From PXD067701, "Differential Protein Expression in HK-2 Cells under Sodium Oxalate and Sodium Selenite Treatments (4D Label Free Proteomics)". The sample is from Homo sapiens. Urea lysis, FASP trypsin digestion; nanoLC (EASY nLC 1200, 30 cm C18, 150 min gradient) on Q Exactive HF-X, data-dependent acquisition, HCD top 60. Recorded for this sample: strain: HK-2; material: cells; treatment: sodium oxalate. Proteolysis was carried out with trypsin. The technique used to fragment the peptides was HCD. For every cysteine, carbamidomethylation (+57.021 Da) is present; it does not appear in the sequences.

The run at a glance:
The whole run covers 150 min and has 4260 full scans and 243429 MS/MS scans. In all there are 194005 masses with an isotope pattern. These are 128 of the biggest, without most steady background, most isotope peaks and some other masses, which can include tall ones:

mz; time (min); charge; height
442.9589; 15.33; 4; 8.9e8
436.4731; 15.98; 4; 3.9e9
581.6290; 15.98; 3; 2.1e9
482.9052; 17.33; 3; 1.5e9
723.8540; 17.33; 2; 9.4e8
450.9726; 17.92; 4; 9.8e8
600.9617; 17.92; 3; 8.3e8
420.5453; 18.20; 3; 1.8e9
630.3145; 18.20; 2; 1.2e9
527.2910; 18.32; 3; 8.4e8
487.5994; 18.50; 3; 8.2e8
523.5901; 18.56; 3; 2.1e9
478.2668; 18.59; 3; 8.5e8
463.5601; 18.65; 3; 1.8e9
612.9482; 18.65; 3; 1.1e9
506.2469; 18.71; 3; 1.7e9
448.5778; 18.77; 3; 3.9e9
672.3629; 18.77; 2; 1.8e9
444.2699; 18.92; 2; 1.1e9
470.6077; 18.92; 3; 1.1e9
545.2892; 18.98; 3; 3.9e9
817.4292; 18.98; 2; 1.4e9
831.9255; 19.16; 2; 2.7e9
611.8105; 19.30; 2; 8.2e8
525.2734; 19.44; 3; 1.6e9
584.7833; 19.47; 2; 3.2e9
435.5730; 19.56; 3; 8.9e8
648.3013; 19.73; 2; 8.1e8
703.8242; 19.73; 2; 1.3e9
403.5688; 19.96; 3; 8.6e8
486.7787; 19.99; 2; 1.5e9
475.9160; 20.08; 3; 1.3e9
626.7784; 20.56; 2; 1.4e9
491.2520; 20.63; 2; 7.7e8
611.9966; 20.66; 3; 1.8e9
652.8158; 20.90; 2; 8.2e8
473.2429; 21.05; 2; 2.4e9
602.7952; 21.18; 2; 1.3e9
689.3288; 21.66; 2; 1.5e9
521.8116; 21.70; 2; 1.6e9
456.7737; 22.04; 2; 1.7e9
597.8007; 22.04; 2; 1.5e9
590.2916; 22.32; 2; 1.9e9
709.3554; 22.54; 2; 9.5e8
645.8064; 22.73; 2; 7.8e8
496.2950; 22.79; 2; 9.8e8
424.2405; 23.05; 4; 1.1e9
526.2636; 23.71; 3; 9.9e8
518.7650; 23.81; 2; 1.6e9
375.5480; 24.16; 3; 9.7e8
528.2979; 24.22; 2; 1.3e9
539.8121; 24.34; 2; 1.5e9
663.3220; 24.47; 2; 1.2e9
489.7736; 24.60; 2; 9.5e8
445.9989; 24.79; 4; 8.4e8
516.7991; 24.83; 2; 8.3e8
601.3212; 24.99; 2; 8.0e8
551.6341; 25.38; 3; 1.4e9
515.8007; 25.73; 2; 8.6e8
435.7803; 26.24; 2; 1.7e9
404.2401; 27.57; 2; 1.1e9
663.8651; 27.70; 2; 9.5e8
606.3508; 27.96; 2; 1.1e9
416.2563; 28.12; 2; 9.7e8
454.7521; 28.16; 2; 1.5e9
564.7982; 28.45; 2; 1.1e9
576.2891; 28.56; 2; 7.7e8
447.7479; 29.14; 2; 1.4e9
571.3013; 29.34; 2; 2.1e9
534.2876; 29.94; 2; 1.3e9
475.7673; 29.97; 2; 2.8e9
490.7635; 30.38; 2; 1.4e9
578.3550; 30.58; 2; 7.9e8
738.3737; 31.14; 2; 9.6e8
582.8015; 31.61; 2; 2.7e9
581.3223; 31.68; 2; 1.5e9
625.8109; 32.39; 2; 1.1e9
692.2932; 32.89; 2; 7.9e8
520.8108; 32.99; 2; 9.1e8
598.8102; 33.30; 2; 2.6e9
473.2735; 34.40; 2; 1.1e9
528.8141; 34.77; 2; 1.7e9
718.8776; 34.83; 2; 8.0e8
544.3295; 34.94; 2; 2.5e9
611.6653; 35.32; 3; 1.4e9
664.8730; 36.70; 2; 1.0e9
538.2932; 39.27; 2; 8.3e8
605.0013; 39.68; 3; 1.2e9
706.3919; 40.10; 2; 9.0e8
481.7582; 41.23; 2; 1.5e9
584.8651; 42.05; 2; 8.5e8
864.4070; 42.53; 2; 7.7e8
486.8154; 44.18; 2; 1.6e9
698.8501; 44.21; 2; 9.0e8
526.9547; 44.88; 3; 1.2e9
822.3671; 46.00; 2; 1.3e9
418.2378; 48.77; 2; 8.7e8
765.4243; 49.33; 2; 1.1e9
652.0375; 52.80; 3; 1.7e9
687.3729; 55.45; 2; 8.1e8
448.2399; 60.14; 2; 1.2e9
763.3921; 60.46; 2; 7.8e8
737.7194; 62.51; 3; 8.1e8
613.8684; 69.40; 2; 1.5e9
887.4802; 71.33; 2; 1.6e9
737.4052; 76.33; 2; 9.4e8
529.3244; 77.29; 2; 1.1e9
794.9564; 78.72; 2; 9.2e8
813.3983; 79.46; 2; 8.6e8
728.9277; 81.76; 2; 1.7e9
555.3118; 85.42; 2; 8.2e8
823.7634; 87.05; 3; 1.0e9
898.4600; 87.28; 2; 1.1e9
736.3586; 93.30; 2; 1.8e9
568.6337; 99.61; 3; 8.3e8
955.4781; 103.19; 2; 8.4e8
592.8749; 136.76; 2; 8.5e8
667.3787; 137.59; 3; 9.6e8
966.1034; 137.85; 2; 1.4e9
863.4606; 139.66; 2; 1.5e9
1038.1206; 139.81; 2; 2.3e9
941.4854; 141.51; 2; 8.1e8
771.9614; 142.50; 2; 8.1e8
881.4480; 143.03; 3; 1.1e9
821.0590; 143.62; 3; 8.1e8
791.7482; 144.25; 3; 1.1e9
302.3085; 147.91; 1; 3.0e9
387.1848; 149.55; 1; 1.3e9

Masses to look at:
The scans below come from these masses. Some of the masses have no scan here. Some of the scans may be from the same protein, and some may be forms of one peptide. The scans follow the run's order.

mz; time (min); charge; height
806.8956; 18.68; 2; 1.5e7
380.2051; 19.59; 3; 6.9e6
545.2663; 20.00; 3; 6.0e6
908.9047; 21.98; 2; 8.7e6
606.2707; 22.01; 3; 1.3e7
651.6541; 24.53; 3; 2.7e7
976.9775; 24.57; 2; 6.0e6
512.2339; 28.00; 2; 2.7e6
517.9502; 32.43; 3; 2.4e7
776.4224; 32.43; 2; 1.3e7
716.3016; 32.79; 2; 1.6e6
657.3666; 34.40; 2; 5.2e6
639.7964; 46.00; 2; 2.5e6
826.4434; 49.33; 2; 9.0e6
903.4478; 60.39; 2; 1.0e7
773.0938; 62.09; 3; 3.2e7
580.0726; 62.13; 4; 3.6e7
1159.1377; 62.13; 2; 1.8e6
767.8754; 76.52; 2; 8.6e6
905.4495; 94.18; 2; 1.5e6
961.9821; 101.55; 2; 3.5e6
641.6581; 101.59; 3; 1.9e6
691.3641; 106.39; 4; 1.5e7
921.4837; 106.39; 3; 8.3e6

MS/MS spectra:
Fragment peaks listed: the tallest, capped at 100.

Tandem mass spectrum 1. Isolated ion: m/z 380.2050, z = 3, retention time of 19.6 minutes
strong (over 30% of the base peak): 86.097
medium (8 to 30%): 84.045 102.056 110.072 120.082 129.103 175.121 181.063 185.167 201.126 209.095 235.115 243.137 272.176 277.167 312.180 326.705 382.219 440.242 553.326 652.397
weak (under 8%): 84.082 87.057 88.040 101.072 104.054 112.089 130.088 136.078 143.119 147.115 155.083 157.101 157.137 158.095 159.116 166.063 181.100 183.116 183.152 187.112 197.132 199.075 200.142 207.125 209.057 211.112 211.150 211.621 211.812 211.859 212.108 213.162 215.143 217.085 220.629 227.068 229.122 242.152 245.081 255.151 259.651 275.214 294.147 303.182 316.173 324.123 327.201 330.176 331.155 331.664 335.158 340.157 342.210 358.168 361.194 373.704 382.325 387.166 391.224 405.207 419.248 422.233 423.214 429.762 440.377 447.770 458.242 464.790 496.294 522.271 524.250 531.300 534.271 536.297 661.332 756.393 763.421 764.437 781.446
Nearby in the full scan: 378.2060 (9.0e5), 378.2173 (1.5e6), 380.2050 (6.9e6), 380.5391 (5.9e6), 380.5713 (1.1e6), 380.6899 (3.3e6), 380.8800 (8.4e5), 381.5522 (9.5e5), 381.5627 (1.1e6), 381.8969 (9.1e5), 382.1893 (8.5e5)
Annotated peaks:
84.045	immonium E-H2O
86.097	immonium L/I
88.040	immonium D
101.072	immonium Q
102.056	a1
110.072	immonium H
112.089	immonium R-NH3
158.095	y1-NH3
175.121	y1
185.167	internal VI-CO
201.126	internal DL-CO
212.108	y3-NH3++
213.162	internal VI
215.143	internal LE-CO
217.085	a2
227.068	b2-H2O
229.122	internal DL
242.152	internal IQ
243.137	internal LE
245.081	b2
277.167	y4++
312.180	y2
326.705	y5++
330.176	a3
340.157	b3-H2O
358.168	b3
382.219	y6-H2O++
391.224	y6++
422.233	y3-H2O
423.214	y3-NH3
440.242	y3
447.770	y7++
536.297	y4-NH3
553.326	y4
652.397	y5
763.421	y6-H2O
781.446	y6
Putative IDs:
1. EDLEVIQHR - 0.99
Source protein: Spectrin beta chain, non-erythrocytic 1 (SPTBN1, Q01082)

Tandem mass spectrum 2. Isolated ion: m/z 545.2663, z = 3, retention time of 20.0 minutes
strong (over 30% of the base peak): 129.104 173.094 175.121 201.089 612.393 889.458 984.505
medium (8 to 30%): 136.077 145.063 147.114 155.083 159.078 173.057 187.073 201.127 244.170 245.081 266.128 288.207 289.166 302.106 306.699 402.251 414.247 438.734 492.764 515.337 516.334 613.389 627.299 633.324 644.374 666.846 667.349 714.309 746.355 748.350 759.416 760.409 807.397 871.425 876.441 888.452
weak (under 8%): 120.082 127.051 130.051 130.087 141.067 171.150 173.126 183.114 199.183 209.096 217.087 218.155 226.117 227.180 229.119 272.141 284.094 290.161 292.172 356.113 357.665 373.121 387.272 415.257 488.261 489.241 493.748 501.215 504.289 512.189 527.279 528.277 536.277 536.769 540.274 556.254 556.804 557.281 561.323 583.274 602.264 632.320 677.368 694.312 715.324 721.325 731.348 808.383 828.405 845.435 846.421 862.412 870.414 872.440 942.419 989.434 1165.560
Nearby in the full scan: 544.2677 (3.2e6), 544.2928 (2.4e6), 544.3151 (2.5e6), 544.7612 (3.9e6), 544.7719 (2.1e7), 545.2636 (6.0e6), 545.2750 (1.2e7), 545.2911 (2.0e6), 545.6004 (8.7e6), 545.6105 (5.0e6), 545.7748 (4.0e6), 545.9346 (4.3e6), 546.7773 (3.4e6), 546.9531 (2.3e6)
Annotated peaks:
136.077	immonium Y
145.063	a2
173.057	b2
175.121	y1
284.094	b3-H2O
288.207	y2
302.106	b3
306.699	y5++
373.121	internal PCD
387.272	y3
501.215	internal KPCD
515.337	y4
556.804	y9++
612.393	y5
666.846	y11++
667.349	y11++ isotope
721.325	b13-H2O++
870.414	y7-NH3
984.505	y8
Putative IDs:
1. DGEGYKPCDPQVIR - 0.99
Source protein: Spectrin beta chain, non-erythrocytic 1 (SPTBN1, Q01082)

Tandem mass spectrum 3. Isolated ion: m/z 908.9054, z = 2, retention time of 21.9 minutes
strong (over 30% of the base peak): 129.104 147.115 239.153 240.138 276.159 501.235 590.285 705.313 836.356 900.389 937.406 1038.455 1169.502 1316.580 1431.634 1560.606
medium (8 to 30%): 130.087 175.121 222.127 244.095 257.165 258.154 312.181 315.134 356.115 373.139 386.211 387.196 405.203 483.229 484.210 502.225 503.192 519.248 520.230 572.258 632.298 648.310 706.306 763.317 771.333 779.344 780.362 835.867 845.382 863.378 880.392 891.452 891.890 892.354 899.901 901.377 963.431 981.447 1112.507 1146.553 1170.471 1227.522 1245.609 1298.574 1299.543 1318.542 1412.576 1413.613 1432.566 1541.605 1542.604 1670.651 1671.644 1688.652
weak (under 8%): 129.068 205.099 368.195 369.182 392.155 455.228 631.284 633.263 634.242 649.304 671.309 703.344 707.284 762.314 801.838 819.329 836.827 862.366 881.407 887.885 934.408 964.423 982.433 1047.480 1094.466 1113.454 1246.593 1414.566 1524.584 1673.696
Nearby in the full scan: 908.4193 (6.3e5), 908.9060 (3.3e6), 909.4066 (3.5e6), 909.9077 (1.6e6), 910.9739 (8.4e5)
Annotated peaks:
129.104	y1-H2O
130.087	y1-NH3
147.115	y1
239.153	b2-H2O
240.138	b2-NH3
244.095	internal NE
257.165	b2
276.159	y2
315.134	internal ANE
368.195	b3-H2O
369.182	b3-NH3
373.139	internal QED
386.211	b3
387.196	y3-H2O
405.203	y3
483.229	b4-H2O
484.210	b4-NH3
501.235	b4
502.225	y4-NH3
519.248	y4
590.285	y5
631.284	b5-NH3
648.310	b5
705.313	y6
707.284	y12-H2O++
762.314	b6-NH3
771.333	b13++
779.344	b6
819.329	y7-NH3
836.356	y7
863.378	b7-NH3
880.392	b7
899.901	prec-H2O++
900.389	prec-NH3++
937.406	y8
963.431	b8-H2O
964.423	b8-NH3
981.447	b8
1038.455	y9
1094.466	b9-H2O
1112.507	b9
1169.502	y10
1227.522	b10
1298.574	b11
1299.543	y11-NH3
1316.580	y11
1412.576	b12
1414.566	y12-NH3
1524.584	b13-NH3
1542.604	y13-H2O
1560.606	y13
1670.651	b14
1671.644	y14-NH3
Putative IDs:
1. KQEDFMTTMDANEEK - 0.99
Source protein: Spectrin beta chain, non-erythrocytic 1 (SPTBN1, Q01082)

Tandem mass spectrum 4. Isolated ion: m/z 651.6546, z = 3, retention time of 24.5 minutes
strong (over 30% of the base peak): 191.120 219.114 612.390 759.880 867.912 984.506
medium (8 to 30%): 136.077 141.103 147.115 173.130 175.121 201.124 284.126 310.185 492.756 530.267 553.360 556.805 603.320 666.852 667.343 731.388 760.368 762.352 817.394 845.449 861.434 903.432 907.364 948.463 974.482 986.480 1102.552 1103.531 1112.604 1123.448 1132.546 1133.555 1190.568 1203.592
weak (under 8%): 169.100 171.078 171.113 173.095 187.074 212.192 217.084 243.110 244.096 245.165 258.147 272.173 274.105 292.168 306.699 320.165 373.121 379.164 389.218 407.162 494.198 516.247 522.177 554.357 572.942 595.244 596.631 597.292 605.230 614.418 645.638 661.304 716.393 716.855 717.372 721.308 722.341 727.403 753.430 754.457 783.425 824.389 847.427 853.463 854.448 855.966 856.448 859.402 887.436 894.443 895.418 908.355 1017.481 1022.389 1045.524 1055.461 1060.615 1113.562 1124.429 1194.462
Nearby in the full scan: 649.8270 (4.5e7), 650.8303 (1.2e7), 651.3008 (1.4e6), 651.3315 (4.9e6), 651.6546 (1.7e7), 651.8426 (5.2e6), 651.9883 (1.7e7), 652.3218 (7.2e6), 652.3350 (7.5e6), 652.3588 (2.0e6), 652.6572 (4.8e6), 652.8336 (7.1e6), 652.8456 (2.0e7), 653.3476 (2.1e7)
Relative to scan 2, the neutral mass is about 319.16 Da heavier. The peaks in common include that scan's y1, y5, y5++, y8, y9++ and y11++.
Annotated peaks:
136.077	immonium Y
173.095	internal AT
175.121	y1
187.074	internal GE
191.120	a2
217.084	internal TD
219.114	b2
244.096	internal GEG
274.105	internal TDG
292.168	a3
306.699	y5++
320.165	b3
373.121	internal PCD
407.162	internal GEGY
492.756	y8++
556.805	y9++
612.390	y5
645.638	prec-H2O+++
666.852	y11++
759.880	y13++
817.394	y14++
859.402	y15-NH3++
867.912	y15++
887.436	y7
894.443	y16-H2O++
903.432	y16++
984.506	y8
1112.604	y9
Putative IDs:
1. FATDGEGYKPCDPQVIR - 0.99
Source protein: Spectrin beta chain, non-erythrocytic 1 (SPTBN1, Q01082)

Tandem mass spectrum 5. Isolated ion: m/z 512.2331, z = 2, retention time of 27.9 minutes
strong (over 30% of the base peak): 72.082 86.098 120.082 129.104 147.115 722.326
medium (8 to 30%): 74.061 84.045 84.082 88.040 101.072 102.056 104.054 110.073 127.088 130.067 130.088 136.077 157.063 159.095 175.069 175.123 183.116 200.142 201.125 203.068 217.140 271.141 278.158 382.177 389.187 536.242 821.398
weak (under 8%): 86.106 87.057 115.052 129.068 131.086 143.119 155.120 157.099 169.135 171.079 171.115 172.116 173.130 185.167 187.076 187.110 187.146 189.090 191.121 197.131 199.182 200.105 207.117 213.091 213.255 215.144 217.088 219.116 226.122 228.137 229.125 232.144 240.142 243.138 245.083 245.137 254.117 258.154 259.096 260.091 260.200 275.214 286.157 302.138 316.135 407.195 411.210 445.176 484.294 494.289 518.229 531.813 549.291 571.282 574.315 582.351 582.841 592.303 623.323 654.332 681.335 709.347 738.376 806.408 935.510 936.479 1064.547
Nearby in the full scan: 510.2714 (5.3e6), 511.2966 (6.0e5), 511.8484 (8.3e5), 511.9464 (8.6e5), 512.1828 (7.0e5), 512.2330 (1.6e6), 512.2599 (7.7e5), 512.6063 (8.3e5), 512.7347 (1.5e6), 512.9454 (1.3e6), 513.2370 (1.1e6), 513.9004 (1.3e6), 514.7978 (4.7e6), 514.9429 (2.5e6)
Annotated peaks:
72.082	immonium V
84.045	immonium E-H2O
84.082	immonium K-NH3
88.040	immonium D
102.056	immonium E
104.054	immonium M
129.104	y1-H2O
130.088	y1-NH3
147.115	y1
159.095	immonium W
175.069	a2
203.068	b2
278.158	y2
302.138	b3
389.187	y3-H2O
407.195	y3
445.176	internal WEE
518.229	y4-H2O
536.242	y4
722.326	y5
821.398	y6
Putative IDs:
1. SDVWEEMK - 0.99
Source protein: Spectrin beta chain, non-erythrocytic 1 (SPTBN1, Q01082)

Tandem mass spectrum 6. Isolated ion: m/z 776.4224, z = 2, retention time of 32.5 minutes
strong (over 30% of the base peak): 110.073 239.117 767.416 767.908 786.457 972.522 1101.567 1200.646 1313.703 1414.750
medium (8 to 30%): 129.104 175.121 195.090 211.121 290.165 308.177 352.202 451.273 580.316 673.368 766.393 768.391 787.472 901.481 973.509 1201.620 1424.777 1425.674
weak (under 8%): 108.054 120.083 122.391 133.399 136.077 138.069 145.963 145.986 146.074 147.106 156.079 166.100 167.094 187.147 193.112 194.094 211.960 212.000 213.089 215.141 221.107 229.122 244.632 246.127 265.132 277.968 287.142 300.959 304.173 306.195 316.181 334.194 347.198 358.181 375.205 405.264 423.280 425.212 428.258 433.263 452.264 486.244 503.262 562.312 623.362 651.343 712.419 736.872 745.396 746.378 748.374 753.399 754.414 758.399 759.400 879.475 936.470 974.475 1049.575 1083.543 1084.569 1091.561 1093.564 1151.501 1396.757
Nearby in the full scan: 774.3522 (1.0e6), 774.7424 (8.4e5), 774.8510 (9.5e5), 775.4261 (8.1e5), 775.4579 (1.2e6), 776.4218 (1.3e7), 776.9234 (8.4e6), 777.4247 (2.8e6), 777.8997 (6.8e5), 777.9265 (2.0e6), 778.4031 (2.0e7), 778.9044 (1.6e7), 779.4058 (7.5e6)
Annotated peaks:
110.073	immonium H
175.121	y1
187.147	internal TL-CO
211.121	a2
215.141	internal TL
221.107	b2-H2O
229.122	internal VE
239.117	b2
287.142	y2-NH3
334.194	b3-H2O
352.202	b3
358.181	y3-NH3
375.205	y3
433.263	b4-H2O
451.273	b4
486.244	y4-NH3
503.262	y4
562.312	b5-H2O
580.316	b5
673.368	y6
748.374	b7-H2O
766.393	b7
767.416	prec-H2O++
767.908	prec-NH3++
786.457	y7
879.475	b8
901.481	y8
972.522	y9
1049.575	b10
1083.543	y10-H2O
1101.567	y10
1200.646	y11
1313.703	y12
1396.757	y13-H2O
Putative IDs:
1. HTLVEADIGIQAER - 0.99
Source protein: Spectrin beta chain, non-erythrocytic 1 (SPTBN1, Q01082)

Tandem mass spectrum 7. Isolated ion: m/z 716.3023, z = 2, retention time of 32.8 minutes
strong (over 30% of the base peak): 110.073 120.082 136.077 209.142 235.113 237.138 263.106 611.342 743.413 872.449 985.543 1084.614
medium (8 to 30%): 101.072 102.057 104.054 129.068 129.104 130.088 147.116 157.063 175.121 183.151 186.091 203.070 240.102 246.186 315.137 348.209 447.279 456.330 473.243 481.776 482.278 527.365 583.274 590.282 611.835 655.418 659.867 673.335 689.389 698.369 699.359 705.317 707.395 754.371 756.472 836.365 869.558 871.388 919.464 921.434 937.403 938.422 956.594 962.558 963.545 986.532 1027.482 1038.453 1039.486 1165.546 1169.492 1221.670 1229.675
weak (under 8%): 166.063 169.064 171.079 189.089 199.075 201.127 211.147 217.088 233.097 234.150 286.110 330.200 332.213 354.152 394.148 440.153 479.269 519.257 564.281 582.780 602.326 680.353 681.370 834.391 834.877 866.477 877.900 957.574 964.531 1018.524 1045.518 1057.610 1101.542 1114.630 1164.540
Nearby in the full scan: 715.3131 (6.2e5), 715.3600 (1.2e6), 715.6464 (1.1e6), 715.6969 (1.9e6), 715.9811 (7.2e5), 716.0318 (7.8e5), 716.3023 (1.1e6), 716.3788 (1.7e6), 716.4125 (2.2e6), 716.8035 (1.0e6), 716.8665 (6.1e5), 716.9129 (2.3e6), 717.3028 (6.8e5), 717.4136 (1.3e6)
Compared with scan 3, this peptide measures about 385.21 Da lighter. The peaks in common include scan 3's y1, y5, y6, y8, y9 and y10. Shifted by that mass: that scan's b5 to 263.106 (b2 here), b6 to 394.148 (b3 here).
Annotated peaks:
102.057	immonium E
104.054	immonium M
120.082	immonium F
129.104	y1-H2O
130.088	y1-NH3
147.116	y1
235.113	a2
263.106	b2
394.148	b3
590.282	y5
705.317	y6
937.403	y8
1038.453	y9
1169.492	y10
Putative IDs:
1. DFMTTMDANEEK - 0.90
Source protein: Spectrin beta chain, non-erythrocytic 1 (SPTBN1, Q01082)

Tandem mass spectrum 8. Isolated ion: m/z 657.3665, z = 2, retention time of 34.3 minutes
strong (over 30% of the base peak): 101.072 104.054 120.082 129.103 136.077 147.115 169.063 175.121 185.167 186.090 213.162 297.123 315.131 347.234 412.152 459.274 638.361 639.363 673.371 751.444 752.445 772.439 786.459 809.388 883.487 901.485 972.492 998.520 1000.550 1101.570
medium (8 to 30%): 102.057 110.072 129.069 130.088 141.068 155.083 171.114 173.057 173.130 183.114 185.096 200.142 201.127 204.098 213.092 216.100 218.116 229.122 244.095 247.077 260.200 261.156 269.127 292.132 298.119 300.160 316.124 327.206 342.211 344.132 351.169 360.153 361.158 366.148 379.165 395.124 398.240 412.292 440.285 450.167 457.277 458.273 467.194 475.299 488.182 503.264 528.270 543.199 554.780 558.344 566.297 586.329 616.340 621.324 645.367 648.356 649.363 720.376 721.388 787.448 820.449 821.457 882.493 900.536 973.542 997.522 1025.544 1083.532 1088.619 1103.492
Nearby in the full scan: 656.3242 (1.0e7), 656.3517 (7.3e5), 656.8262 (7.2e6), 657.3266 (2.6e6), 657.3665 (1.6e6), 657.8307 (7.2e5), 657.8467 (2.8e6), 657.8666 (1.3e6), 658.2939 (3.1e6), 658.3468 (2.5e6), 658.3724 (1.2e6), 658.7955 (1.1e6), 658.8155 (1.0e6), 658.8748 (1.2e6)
Compared with scan 6, the neutral mass is about 238.11 Da lighter. Recurring here: scan 6's y1, y4, y6, y7, y8 and y10. Shifted by that mass: that scan's b4 to 213.162 (b2 here), b5 to 342.211 (b3 here), b7 to 528.270 (b5 here).
Annotated peaks:
101.072	immonium Q
102.057	immonium E
175.121	y1
185.167	a2
213.162	b2
300.160	internal VEA
342.211	b3
503.264	y4
528.270	b5
616.340	y5
648.356	prec-H2O++
673.371	y6
786.459	y7
883.487	y8-H2O
901.485	y8
1101.570	y10
Putative IDs:
1. LVEADIGIQAER - 0.99
Source protein: Spectrin beta chain, non-erythrocytic 1 (SPTBN1, Q01082)

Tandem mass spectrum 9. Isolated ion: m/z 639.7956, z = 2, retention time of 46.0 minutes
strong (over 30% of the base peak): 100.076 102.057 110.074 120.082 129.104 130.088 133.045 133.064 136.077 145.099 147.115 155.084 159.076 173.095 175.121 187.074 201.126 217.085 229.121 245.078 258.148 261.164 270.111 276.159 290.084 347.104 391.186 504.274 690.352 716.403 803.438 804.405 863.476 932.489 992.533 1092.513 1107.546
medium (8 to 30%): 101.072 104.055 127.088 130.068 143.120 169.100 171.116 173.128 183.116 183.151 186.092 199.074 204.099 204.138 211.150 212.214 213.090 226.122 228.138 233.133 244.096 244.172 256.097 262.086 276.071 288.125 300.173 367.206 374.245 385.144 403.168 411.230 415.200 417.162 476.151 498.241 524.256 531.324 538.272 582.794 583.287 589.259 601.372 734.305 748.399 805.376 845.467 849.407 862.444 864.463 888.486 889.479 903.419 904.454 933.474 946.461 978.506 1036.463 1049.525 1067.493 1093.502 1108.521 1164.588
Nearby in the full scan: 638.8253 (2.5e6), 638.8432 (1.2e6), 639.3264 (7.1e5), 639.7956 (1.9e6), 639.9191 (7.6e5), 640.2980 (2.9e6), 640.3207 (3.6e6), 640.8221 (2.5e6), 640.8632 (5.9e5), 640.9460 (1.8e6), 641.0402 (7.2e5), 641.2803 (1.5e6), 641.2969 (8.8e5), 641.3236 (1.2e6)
Annotated peaks:
102.057	immonium E
129.104	y1-H2O
130.088	y1-NH3
133.045	immonium C(cam)
147.115	y1
159.076	a2
187.074	b2
258.148	y2-H2O
276.159	y2
347.104	b3
391.186	y3
403.168	internal CEL
415.200	internal WID
476.151	b4
504.274	y4
690.352	y5
803.438	y6
932.489	y7
1092.513	y8
Putative IDs:
1. DACELWIDEK - 0.99
Source protein: Spectrin beta chain, non-erythrocytic 1 (SPTBN1, Q01082)

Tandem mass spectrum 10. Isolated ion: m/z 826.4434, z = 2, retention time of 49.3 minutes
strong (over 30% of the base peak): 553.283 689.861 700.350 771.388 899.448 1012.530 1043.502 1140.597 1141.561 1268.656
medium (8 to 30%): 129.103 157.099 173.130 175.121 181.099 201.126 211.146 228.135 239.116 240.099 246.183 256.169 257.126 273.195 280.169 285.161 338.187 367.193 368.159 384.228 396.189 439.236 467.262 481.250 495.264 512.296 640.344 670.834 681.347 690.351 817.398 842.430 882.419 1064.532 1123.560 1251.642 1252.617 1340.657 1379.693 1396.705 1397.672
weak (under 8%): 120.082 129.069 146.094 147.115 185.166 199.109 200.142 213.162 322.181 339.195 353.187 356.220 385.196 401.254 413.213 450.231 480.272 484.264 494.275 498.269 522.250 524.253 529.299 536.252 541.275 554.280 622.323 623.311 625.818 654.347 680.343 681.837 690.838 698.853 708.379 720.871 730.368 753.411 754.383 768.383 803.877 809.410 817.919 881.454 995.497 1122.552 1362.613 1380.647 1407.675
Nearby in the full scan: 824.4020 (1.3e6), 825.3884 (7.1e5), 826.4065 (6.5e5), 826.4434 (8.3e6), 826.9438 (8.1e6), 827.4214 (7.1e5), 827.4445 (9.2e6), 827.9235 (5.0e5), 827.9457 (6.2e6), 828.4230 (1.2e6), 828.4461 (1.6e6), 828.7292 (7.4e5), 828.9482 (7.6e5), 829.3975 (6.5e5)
Annotated peaks:
120.082	immonium F
129.103	a2
157.099	b2
175.121	y1
200.142	internal VQ-CO
228.135	internal VQ
256.169	b3
257.126	internal QQ
285.161	internal GVQ
338.187	y2
384.228	b4
439.236	y3
450.231	y7++
494.275	b5-H2O
495.264	b5-NH3
512.296	b5
536.252	y4-NH3
553.283	y4
625.818	y10-H2O++
640.344	b6
689.861	y11-H2O++
690.351	y11-NH3++
698.853	y11++
700.350	y5
771.388	y6
817.919	prec-NH3++
882.419	y7-NH3
899.448	y7
995.497	y8-NH3
1012.530	y8
1123.560	y9-NH3
1140.597	y9
1251.642	y10-NH3
1268.656	y10
1379.693	y11-NH3
1396.705	y11
Putative IDs:
1. VGVQQQLQAFNTYR - 0.99
Source protein: Spectrin beta chain, non-erythrocytic 1 (SPTBN1, Q01082)

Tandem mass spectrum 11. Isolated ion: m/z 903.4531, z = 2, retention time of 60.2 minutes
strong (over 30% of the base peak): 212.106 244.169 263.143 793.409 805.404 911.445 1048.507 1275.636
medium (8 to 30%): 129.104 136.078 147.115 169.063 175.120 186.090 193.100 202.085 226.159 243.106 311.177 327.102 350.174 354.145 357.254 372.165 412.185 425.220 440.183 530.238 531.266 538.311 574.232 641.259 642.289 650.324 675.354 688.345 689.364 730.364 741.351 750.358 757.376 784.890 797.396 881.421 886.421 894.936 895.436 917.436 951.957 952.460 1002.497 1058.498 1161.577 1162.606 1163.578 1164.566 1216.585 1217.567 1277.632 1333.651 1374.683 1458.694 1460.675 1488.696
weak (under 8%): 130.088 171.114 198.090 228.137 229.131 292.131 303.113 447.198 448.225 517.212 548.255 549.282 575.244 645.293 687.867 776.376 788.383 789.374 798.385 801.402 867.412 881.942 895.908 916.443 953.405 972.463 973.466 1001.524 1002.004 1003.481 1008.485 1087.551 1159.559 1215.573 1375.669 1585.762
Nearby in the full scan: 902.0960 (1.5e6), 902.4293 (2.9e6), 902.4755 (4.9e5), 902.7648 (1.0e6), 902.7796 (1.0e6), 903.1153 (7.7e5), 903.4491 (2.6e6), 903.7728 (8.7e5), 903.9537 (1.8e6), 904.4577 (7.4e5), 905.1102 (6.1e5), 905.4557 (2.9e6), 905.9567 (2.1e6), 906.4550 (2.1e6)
Annotated peaks:
136.078	immonium Y
175.120	y1
193.100	a2
350.174	internal FTT
448.225	y3
531.266	b5
549.282	y4
645.293	b6
650.324	y5
741.351	b7-NH3
784.890	y13-NH3++
793.409	y13++
797.396	y6
894.936	prec-NH3++
895.436	b8
911.445	y7
1048.507	y8
1161.577	y9
1275.636	y10
1374.683	y11
1585.762	y13
Putative IDs:
1. GYPNVNIHNFTTSWR - 0.99
Source protein: Spectrin beta chain, non-erythrocytic 1 (SPTBN1, Q01082)

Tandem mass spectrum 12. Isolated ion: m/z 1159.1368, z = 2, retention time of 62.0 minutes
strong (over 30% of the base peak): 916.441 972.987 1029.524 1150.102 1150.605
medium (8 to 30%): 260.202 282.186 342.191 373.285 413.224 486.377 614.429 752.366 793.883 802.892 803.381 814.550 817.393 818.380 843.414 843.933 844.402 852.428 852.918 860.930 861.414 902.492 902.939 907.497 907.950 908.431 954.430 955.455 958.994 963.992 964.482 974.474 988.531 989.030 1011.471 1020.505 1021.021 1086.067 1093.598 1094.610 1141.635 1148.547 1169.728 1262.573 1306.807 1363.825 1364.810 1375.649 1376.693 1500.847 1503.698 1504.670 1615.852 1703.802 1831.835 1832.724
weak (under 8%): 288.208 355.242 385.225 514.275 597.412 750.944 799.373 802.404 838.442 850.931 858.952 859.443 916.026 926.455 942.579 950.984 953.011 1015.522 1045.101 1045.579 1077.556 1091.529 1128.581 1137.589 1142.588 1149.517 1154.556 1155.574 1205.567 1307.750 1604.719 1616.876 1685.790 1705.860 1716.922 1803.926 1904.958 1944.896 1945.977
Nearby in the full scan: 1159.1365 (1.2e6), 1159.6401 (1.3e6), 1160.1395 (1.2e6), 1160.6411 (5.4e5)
Annotated peaks:
260.202	y2
342.191	b3
373.285	y3
413.224	b4
514.275	b5
614.429	y5
750.944	y13++
752.366	b14++
793.883	b15-H2O++
799.373	b8-H2O
802.892	b15++
814.550	y7
843.414	b16-H2O++
852.428	b16++
902.492	y16++
916.441	b17++
953.011	y17++
954.430	b9
963.992	b18-H2O++
964.482	b18-NH3++
972.987	b18++
988.531	y18++
989.030	y18++ isotope
1011.471	b10
1020.505	b19-H2O++
1021.021	b19-NH3++
1029.524	b19++
1077.556	b20-NH3++
1086.067	b20++
1093.598	y20++
1150.102	prec-H2O++
1150.605	prec-NH3++
1169.728	y10
1262.573	b12
1306.807	y11
1363.825	y12
1375.649	b13
1500.847	y13
1503.698	b14
1604.719	b15
1685.790	b16-H2O
1703.802	b16
1716.922	y15
Putative IDs:
1. MPLATSTDHGHNLQTVQLLIK - 0.99
Source protein: Spectrin beta chain, non-erythrocytic 1 (SPTBN1, Q01082)

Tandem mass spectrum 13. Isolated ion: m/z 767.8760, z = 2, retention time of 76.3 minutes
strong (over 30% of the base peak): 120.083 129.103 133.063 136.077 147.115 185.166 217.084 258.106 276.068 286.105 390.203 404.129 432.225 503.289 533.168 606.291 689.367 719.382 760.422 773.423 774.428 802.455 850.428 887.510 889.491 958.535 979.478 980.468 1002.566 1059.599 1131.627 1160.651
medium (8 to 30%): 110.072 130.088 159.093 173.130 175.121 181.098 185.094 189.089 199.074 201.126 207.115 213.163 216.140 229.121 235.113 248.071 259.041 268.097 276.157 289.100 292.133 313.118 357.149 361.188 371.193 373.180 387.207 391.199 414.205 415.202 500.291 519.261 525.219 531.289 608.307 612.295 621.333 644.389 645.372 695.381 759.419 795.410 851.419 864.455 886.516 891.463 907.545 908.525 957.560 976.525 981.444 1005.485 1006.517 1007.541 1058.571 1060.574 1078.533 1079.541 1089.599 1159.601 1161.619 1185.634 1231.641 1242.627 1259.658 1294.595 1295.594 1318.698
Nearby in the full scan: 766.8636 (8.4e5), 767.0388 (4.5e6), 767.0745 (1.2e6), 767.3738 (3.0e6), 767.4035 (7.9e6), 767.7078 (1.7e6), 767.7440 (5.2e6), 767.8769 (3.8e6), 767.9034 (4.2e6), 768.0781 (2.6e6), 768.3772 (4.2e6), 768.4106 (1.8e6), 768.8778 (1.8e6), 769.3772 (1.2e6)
Annotated peaks:
129.103	y1-H2O
130.088	y1-NH3
147.115	y1
159.093	immonium W
248.071	a2
276.068	b2
276.157	y2
371.193	internal QEL
373.180	y3-NH3
387.207	internal SLW
390.203	y3
404.129	b3
500.291	internal LSLW
503.289	y4
533.168	b4
621.333	y10-H2O++
689.367	y5
802.455	y6
889.491	y7
1002.566	y8
1131.627	y9
1242.627	y10-NH3
1259.658	y10
Putative IDs:
1. DCQELSLWINEK - 0.99
Source protein: Spectrin beta chain, non-erythrocytic 1 (SPTBN1, Q01082)

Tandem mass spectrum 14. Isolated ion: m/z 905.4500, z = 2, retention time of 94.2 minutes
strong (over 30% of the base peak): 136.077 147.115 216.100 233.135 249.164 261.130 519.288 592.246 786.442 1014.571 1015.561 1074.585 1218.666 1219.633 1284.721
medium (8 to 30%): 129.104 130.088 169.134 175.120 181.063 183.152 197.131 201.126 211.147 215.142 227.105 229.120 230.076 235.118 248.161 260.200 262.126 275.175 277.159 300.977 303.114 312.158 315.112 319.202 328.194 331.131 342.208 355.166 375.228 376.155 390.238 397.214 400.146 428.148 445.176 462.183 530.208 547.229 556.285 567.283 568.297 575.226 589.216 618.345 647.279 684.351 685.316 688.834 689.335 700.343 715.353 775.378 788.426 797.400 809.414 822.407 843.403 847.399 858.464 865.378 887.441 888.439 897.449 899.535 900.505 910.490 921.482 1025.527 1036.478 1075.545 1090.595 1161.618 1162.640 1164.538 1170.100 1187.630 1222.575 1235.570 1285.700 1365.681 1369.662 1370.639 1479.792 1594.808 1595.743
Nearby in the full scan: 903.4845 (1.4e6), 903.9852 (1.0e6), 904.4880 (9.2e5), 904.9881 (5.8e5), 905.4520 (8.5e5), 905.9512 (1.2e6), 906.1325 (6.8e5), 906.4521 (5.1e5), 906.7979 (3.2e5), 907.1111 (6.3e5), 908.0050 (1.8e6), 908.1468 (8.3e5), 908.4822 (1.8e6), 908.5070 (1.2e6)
Annotated peaks:
129.104	y1-H2O
130.088	y1-NH3
147.115	y1
216.100	b2
248.161	y2
319.202	y3
331.131	b3
390.238	y4
397.214	internal DLPA
428.148	b4-NH3
445.176	b4
519.288	y5
575.226	b5-NH3
592.246	b5
618.345	y6
786.442	y8
899.535	y9
1014.571	y10
1161.618	y11
1218.666	y12
1365.681	y13
1594.808	y15
Putative IDs:
1. SQDNFGFDLPAVEAATK - 0.99
Source protein: Spectrin beta chain, non-erythrocytic 1 (SPTBN1, Q01082)

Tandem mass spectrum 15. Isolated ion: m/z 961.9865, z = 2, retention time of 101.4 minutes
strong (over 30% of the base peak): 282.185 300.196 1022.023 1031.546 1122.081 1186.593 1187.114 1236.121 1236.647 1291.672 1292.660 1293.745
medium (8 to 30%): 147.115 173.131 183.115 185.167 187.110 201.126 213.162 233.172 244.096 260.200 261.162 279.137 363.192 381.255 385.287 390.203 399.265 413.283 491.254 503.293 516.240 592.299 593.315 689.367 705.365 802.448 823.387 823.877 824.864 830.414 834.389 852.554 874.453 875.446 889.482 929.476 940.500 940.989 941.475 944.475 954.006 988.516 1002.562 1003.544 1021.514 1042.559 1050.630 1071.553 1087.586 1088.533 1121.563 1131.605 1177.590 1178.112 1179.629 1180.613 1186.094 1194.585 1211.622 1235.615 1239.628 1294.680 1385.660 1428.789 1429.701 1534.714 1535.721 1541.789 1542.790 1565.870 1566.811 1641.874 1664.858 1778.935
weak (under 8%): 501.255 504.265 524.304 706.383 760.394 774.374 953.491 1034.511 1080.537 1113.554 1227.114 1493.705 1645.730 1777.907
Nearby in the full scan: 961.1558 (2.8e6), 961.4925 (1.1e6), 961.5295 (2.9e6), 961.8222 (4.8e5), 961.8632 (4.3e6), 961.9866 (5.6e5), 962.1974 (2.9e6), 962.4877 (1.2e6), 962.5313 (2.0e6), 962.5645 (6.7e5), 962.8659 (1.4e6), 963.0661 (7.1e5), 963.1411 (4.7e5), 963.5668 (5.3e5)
Against scan 13, the neutral mass is about 388.22 Da heavier. The peaks in common include scan 13's y1, y3, y5, y6, y7, y8 and y9.
Annotated peaks:
147.115	y1
261.162	b2
390.203	y3
689.367	y5
802.448	y6
823.387	y13-NH3++
889.482	y7
1002.562	y8
1131.605	y9
1534.714	y12
1535.721	y12 isotope
1645.730	y13-NH3
Putative IDs:
1. FLQDCQELSLWINEK - 0.90
Source protein: Spectrin beta chain, non-erythrocytic 1 (SPTBN1, Q01082)

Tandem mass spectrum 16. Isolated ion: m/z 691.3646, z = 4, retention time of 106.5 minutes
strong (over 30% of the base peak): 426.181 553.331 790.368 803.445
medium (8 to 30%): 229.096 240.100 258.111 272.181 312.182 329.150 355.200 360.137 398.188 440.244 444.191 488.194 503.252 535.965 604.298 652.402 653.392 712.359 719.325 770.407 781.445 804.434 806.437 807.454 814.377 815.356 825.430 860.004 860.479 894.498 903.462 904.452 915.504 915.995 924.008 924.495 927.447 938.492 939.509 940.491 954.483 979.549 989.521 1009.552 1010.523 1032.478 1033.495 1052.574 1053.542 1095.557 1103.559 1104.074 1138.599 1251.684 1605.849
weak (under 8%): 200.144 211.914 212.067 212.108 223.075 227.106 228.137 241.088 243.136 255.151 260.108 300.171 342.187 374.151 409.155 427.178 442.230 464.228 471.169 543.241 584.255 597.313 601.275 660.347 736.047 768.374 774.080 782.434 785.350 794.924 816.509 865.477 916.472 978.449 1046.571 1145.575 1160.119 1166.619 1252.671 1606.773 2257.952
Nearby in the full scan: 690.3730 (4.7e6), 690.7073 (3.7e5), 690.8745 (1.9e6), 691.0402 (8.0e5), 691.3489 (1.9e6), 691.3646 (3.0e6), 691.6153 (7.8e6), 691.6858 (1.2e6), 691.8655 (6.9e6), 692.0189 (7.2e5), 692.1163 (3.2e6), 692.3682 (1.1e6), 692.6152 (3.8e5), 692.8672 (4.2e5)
Against scan 1, this peptide measures about 1623.84 Da heavier. Recurring here: that scan's y2, y3, y4, y5 and y6.
Annotated peaks:
212.108	y3-NH3++
240.100	b2-H2O
241.088	b2-NH3
258.111	b2
312.182	y2
355.200	internal PEK
360.137	internal NNM
374.151	internal NMQ
426.181	b3-H2O
440.244	y3
444.191	b3
488.194	internal NNMQ
535.965	y13+++
553.331	y4
652.402	y5
712.359	internal PEKLED
736.047	y18+++
781.445	y6
785.350	b6
794.924	y13-NH3++
803.445	y13++
894.498	y7
915.504	y15-NH3++
924.008	y15++
989.521	y16++
1009.552	y8
1046.571	y17++
1103.559	y18++
1138.599	y9
1160.119	y19++
1251.684	y10
1605.849	y13
1606.773	b13-H2O
Putative IDs:
1. EQWLNNMQIPEKLEDLEVIQHR - 0.99
Source protein: Spectrin beta chain, non-erythrocytic 1 (SPTBN1, Q01082)
Probably mixed in: EDAQVAAEILEIADTPSGDK (3+), giving y5 503.252, y6 604.298, y7 719.325, y8 790.368, b9 927.447, y11 1145.575

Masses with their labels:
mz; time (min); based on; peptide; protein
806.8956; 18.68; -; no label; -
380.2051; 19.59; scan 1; EDLEVIQHR; SPTBN1
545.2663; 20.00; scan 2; DGEGYKPCDPQVIR; SPTBN1
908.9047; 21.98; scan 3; KQEDFMTTMDANEEK; SPTBN1
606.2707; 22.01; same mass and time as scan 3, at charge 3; KQEDFMTTMDANEEK; SPTBN1
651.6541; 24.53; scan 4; FATDGEGYKPCDPQVIR; SPTBN1
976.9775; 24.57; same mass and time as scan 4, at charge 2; FATDGEGYKPCDPQVIR; SPTBN1
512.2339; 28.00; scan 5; SDVWEEMK; SPTBN1
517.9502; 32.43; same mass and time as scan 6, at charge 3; HTLVEADIGIQAER; SPTBN1
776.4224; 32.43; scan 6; HTLVEADIGIQAER; SPTBN1
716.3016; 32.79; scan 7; DFMTTMDANEEK; SPTBN1
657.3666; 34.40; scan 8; LVEADIGIQAER; SPTBN1
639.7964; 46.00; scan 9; DACELWIDEK; SPTBN1
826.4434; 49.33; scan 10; VGVQQQLQAFNTYR; SPTBN1
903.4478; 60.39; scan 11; GYPNVNIHNFTTSWR; SPTBN1
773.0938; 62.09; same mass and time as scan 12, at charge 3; MPLATSTDHGHNLQTVQLLIK; SPTBN1
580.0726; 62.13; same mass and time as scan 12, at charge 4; MPLATSTDHGHNLQTVQLLIK; SPTBN1
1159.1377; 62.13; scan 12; MPLATSTDHGHNLQTVQLLIK; SPTBN1
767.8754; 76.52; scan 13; DCQELSLWINEK; SPTBN1
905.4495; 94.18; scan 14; SQDNFGFDLPAVEAATK; SPTBN1
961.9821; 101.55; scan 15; FLQDCQELSLWINEK; SPTBN1
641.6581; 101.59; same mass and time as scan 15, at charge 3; FLQDCQELSLWINEK; SPTBN1
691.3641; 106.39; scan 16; EQWLNNMQIPEKLEDLEVIQHR; SPTBN1
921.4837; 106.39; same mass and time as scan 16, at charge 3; EQWLNNMQIPEKLEDLEVIQHR; SPTBN1

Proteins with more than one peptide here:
- Scans 1, 2, 3, 4, 5, 6, 7, 8, 9, 10, 11, 12, 13, 14, 15 and 16: 16 peptides of Spectrin beta chain, non-erythrocytic 1 (SPTBN1, Q01082). These scans cover residues 189-203, 335-348, 446-462, 570-583, 594-610, 859-890, 1041-1048, 1210-1224, 1280-1294 and 1505-1525 of its 2364 residues.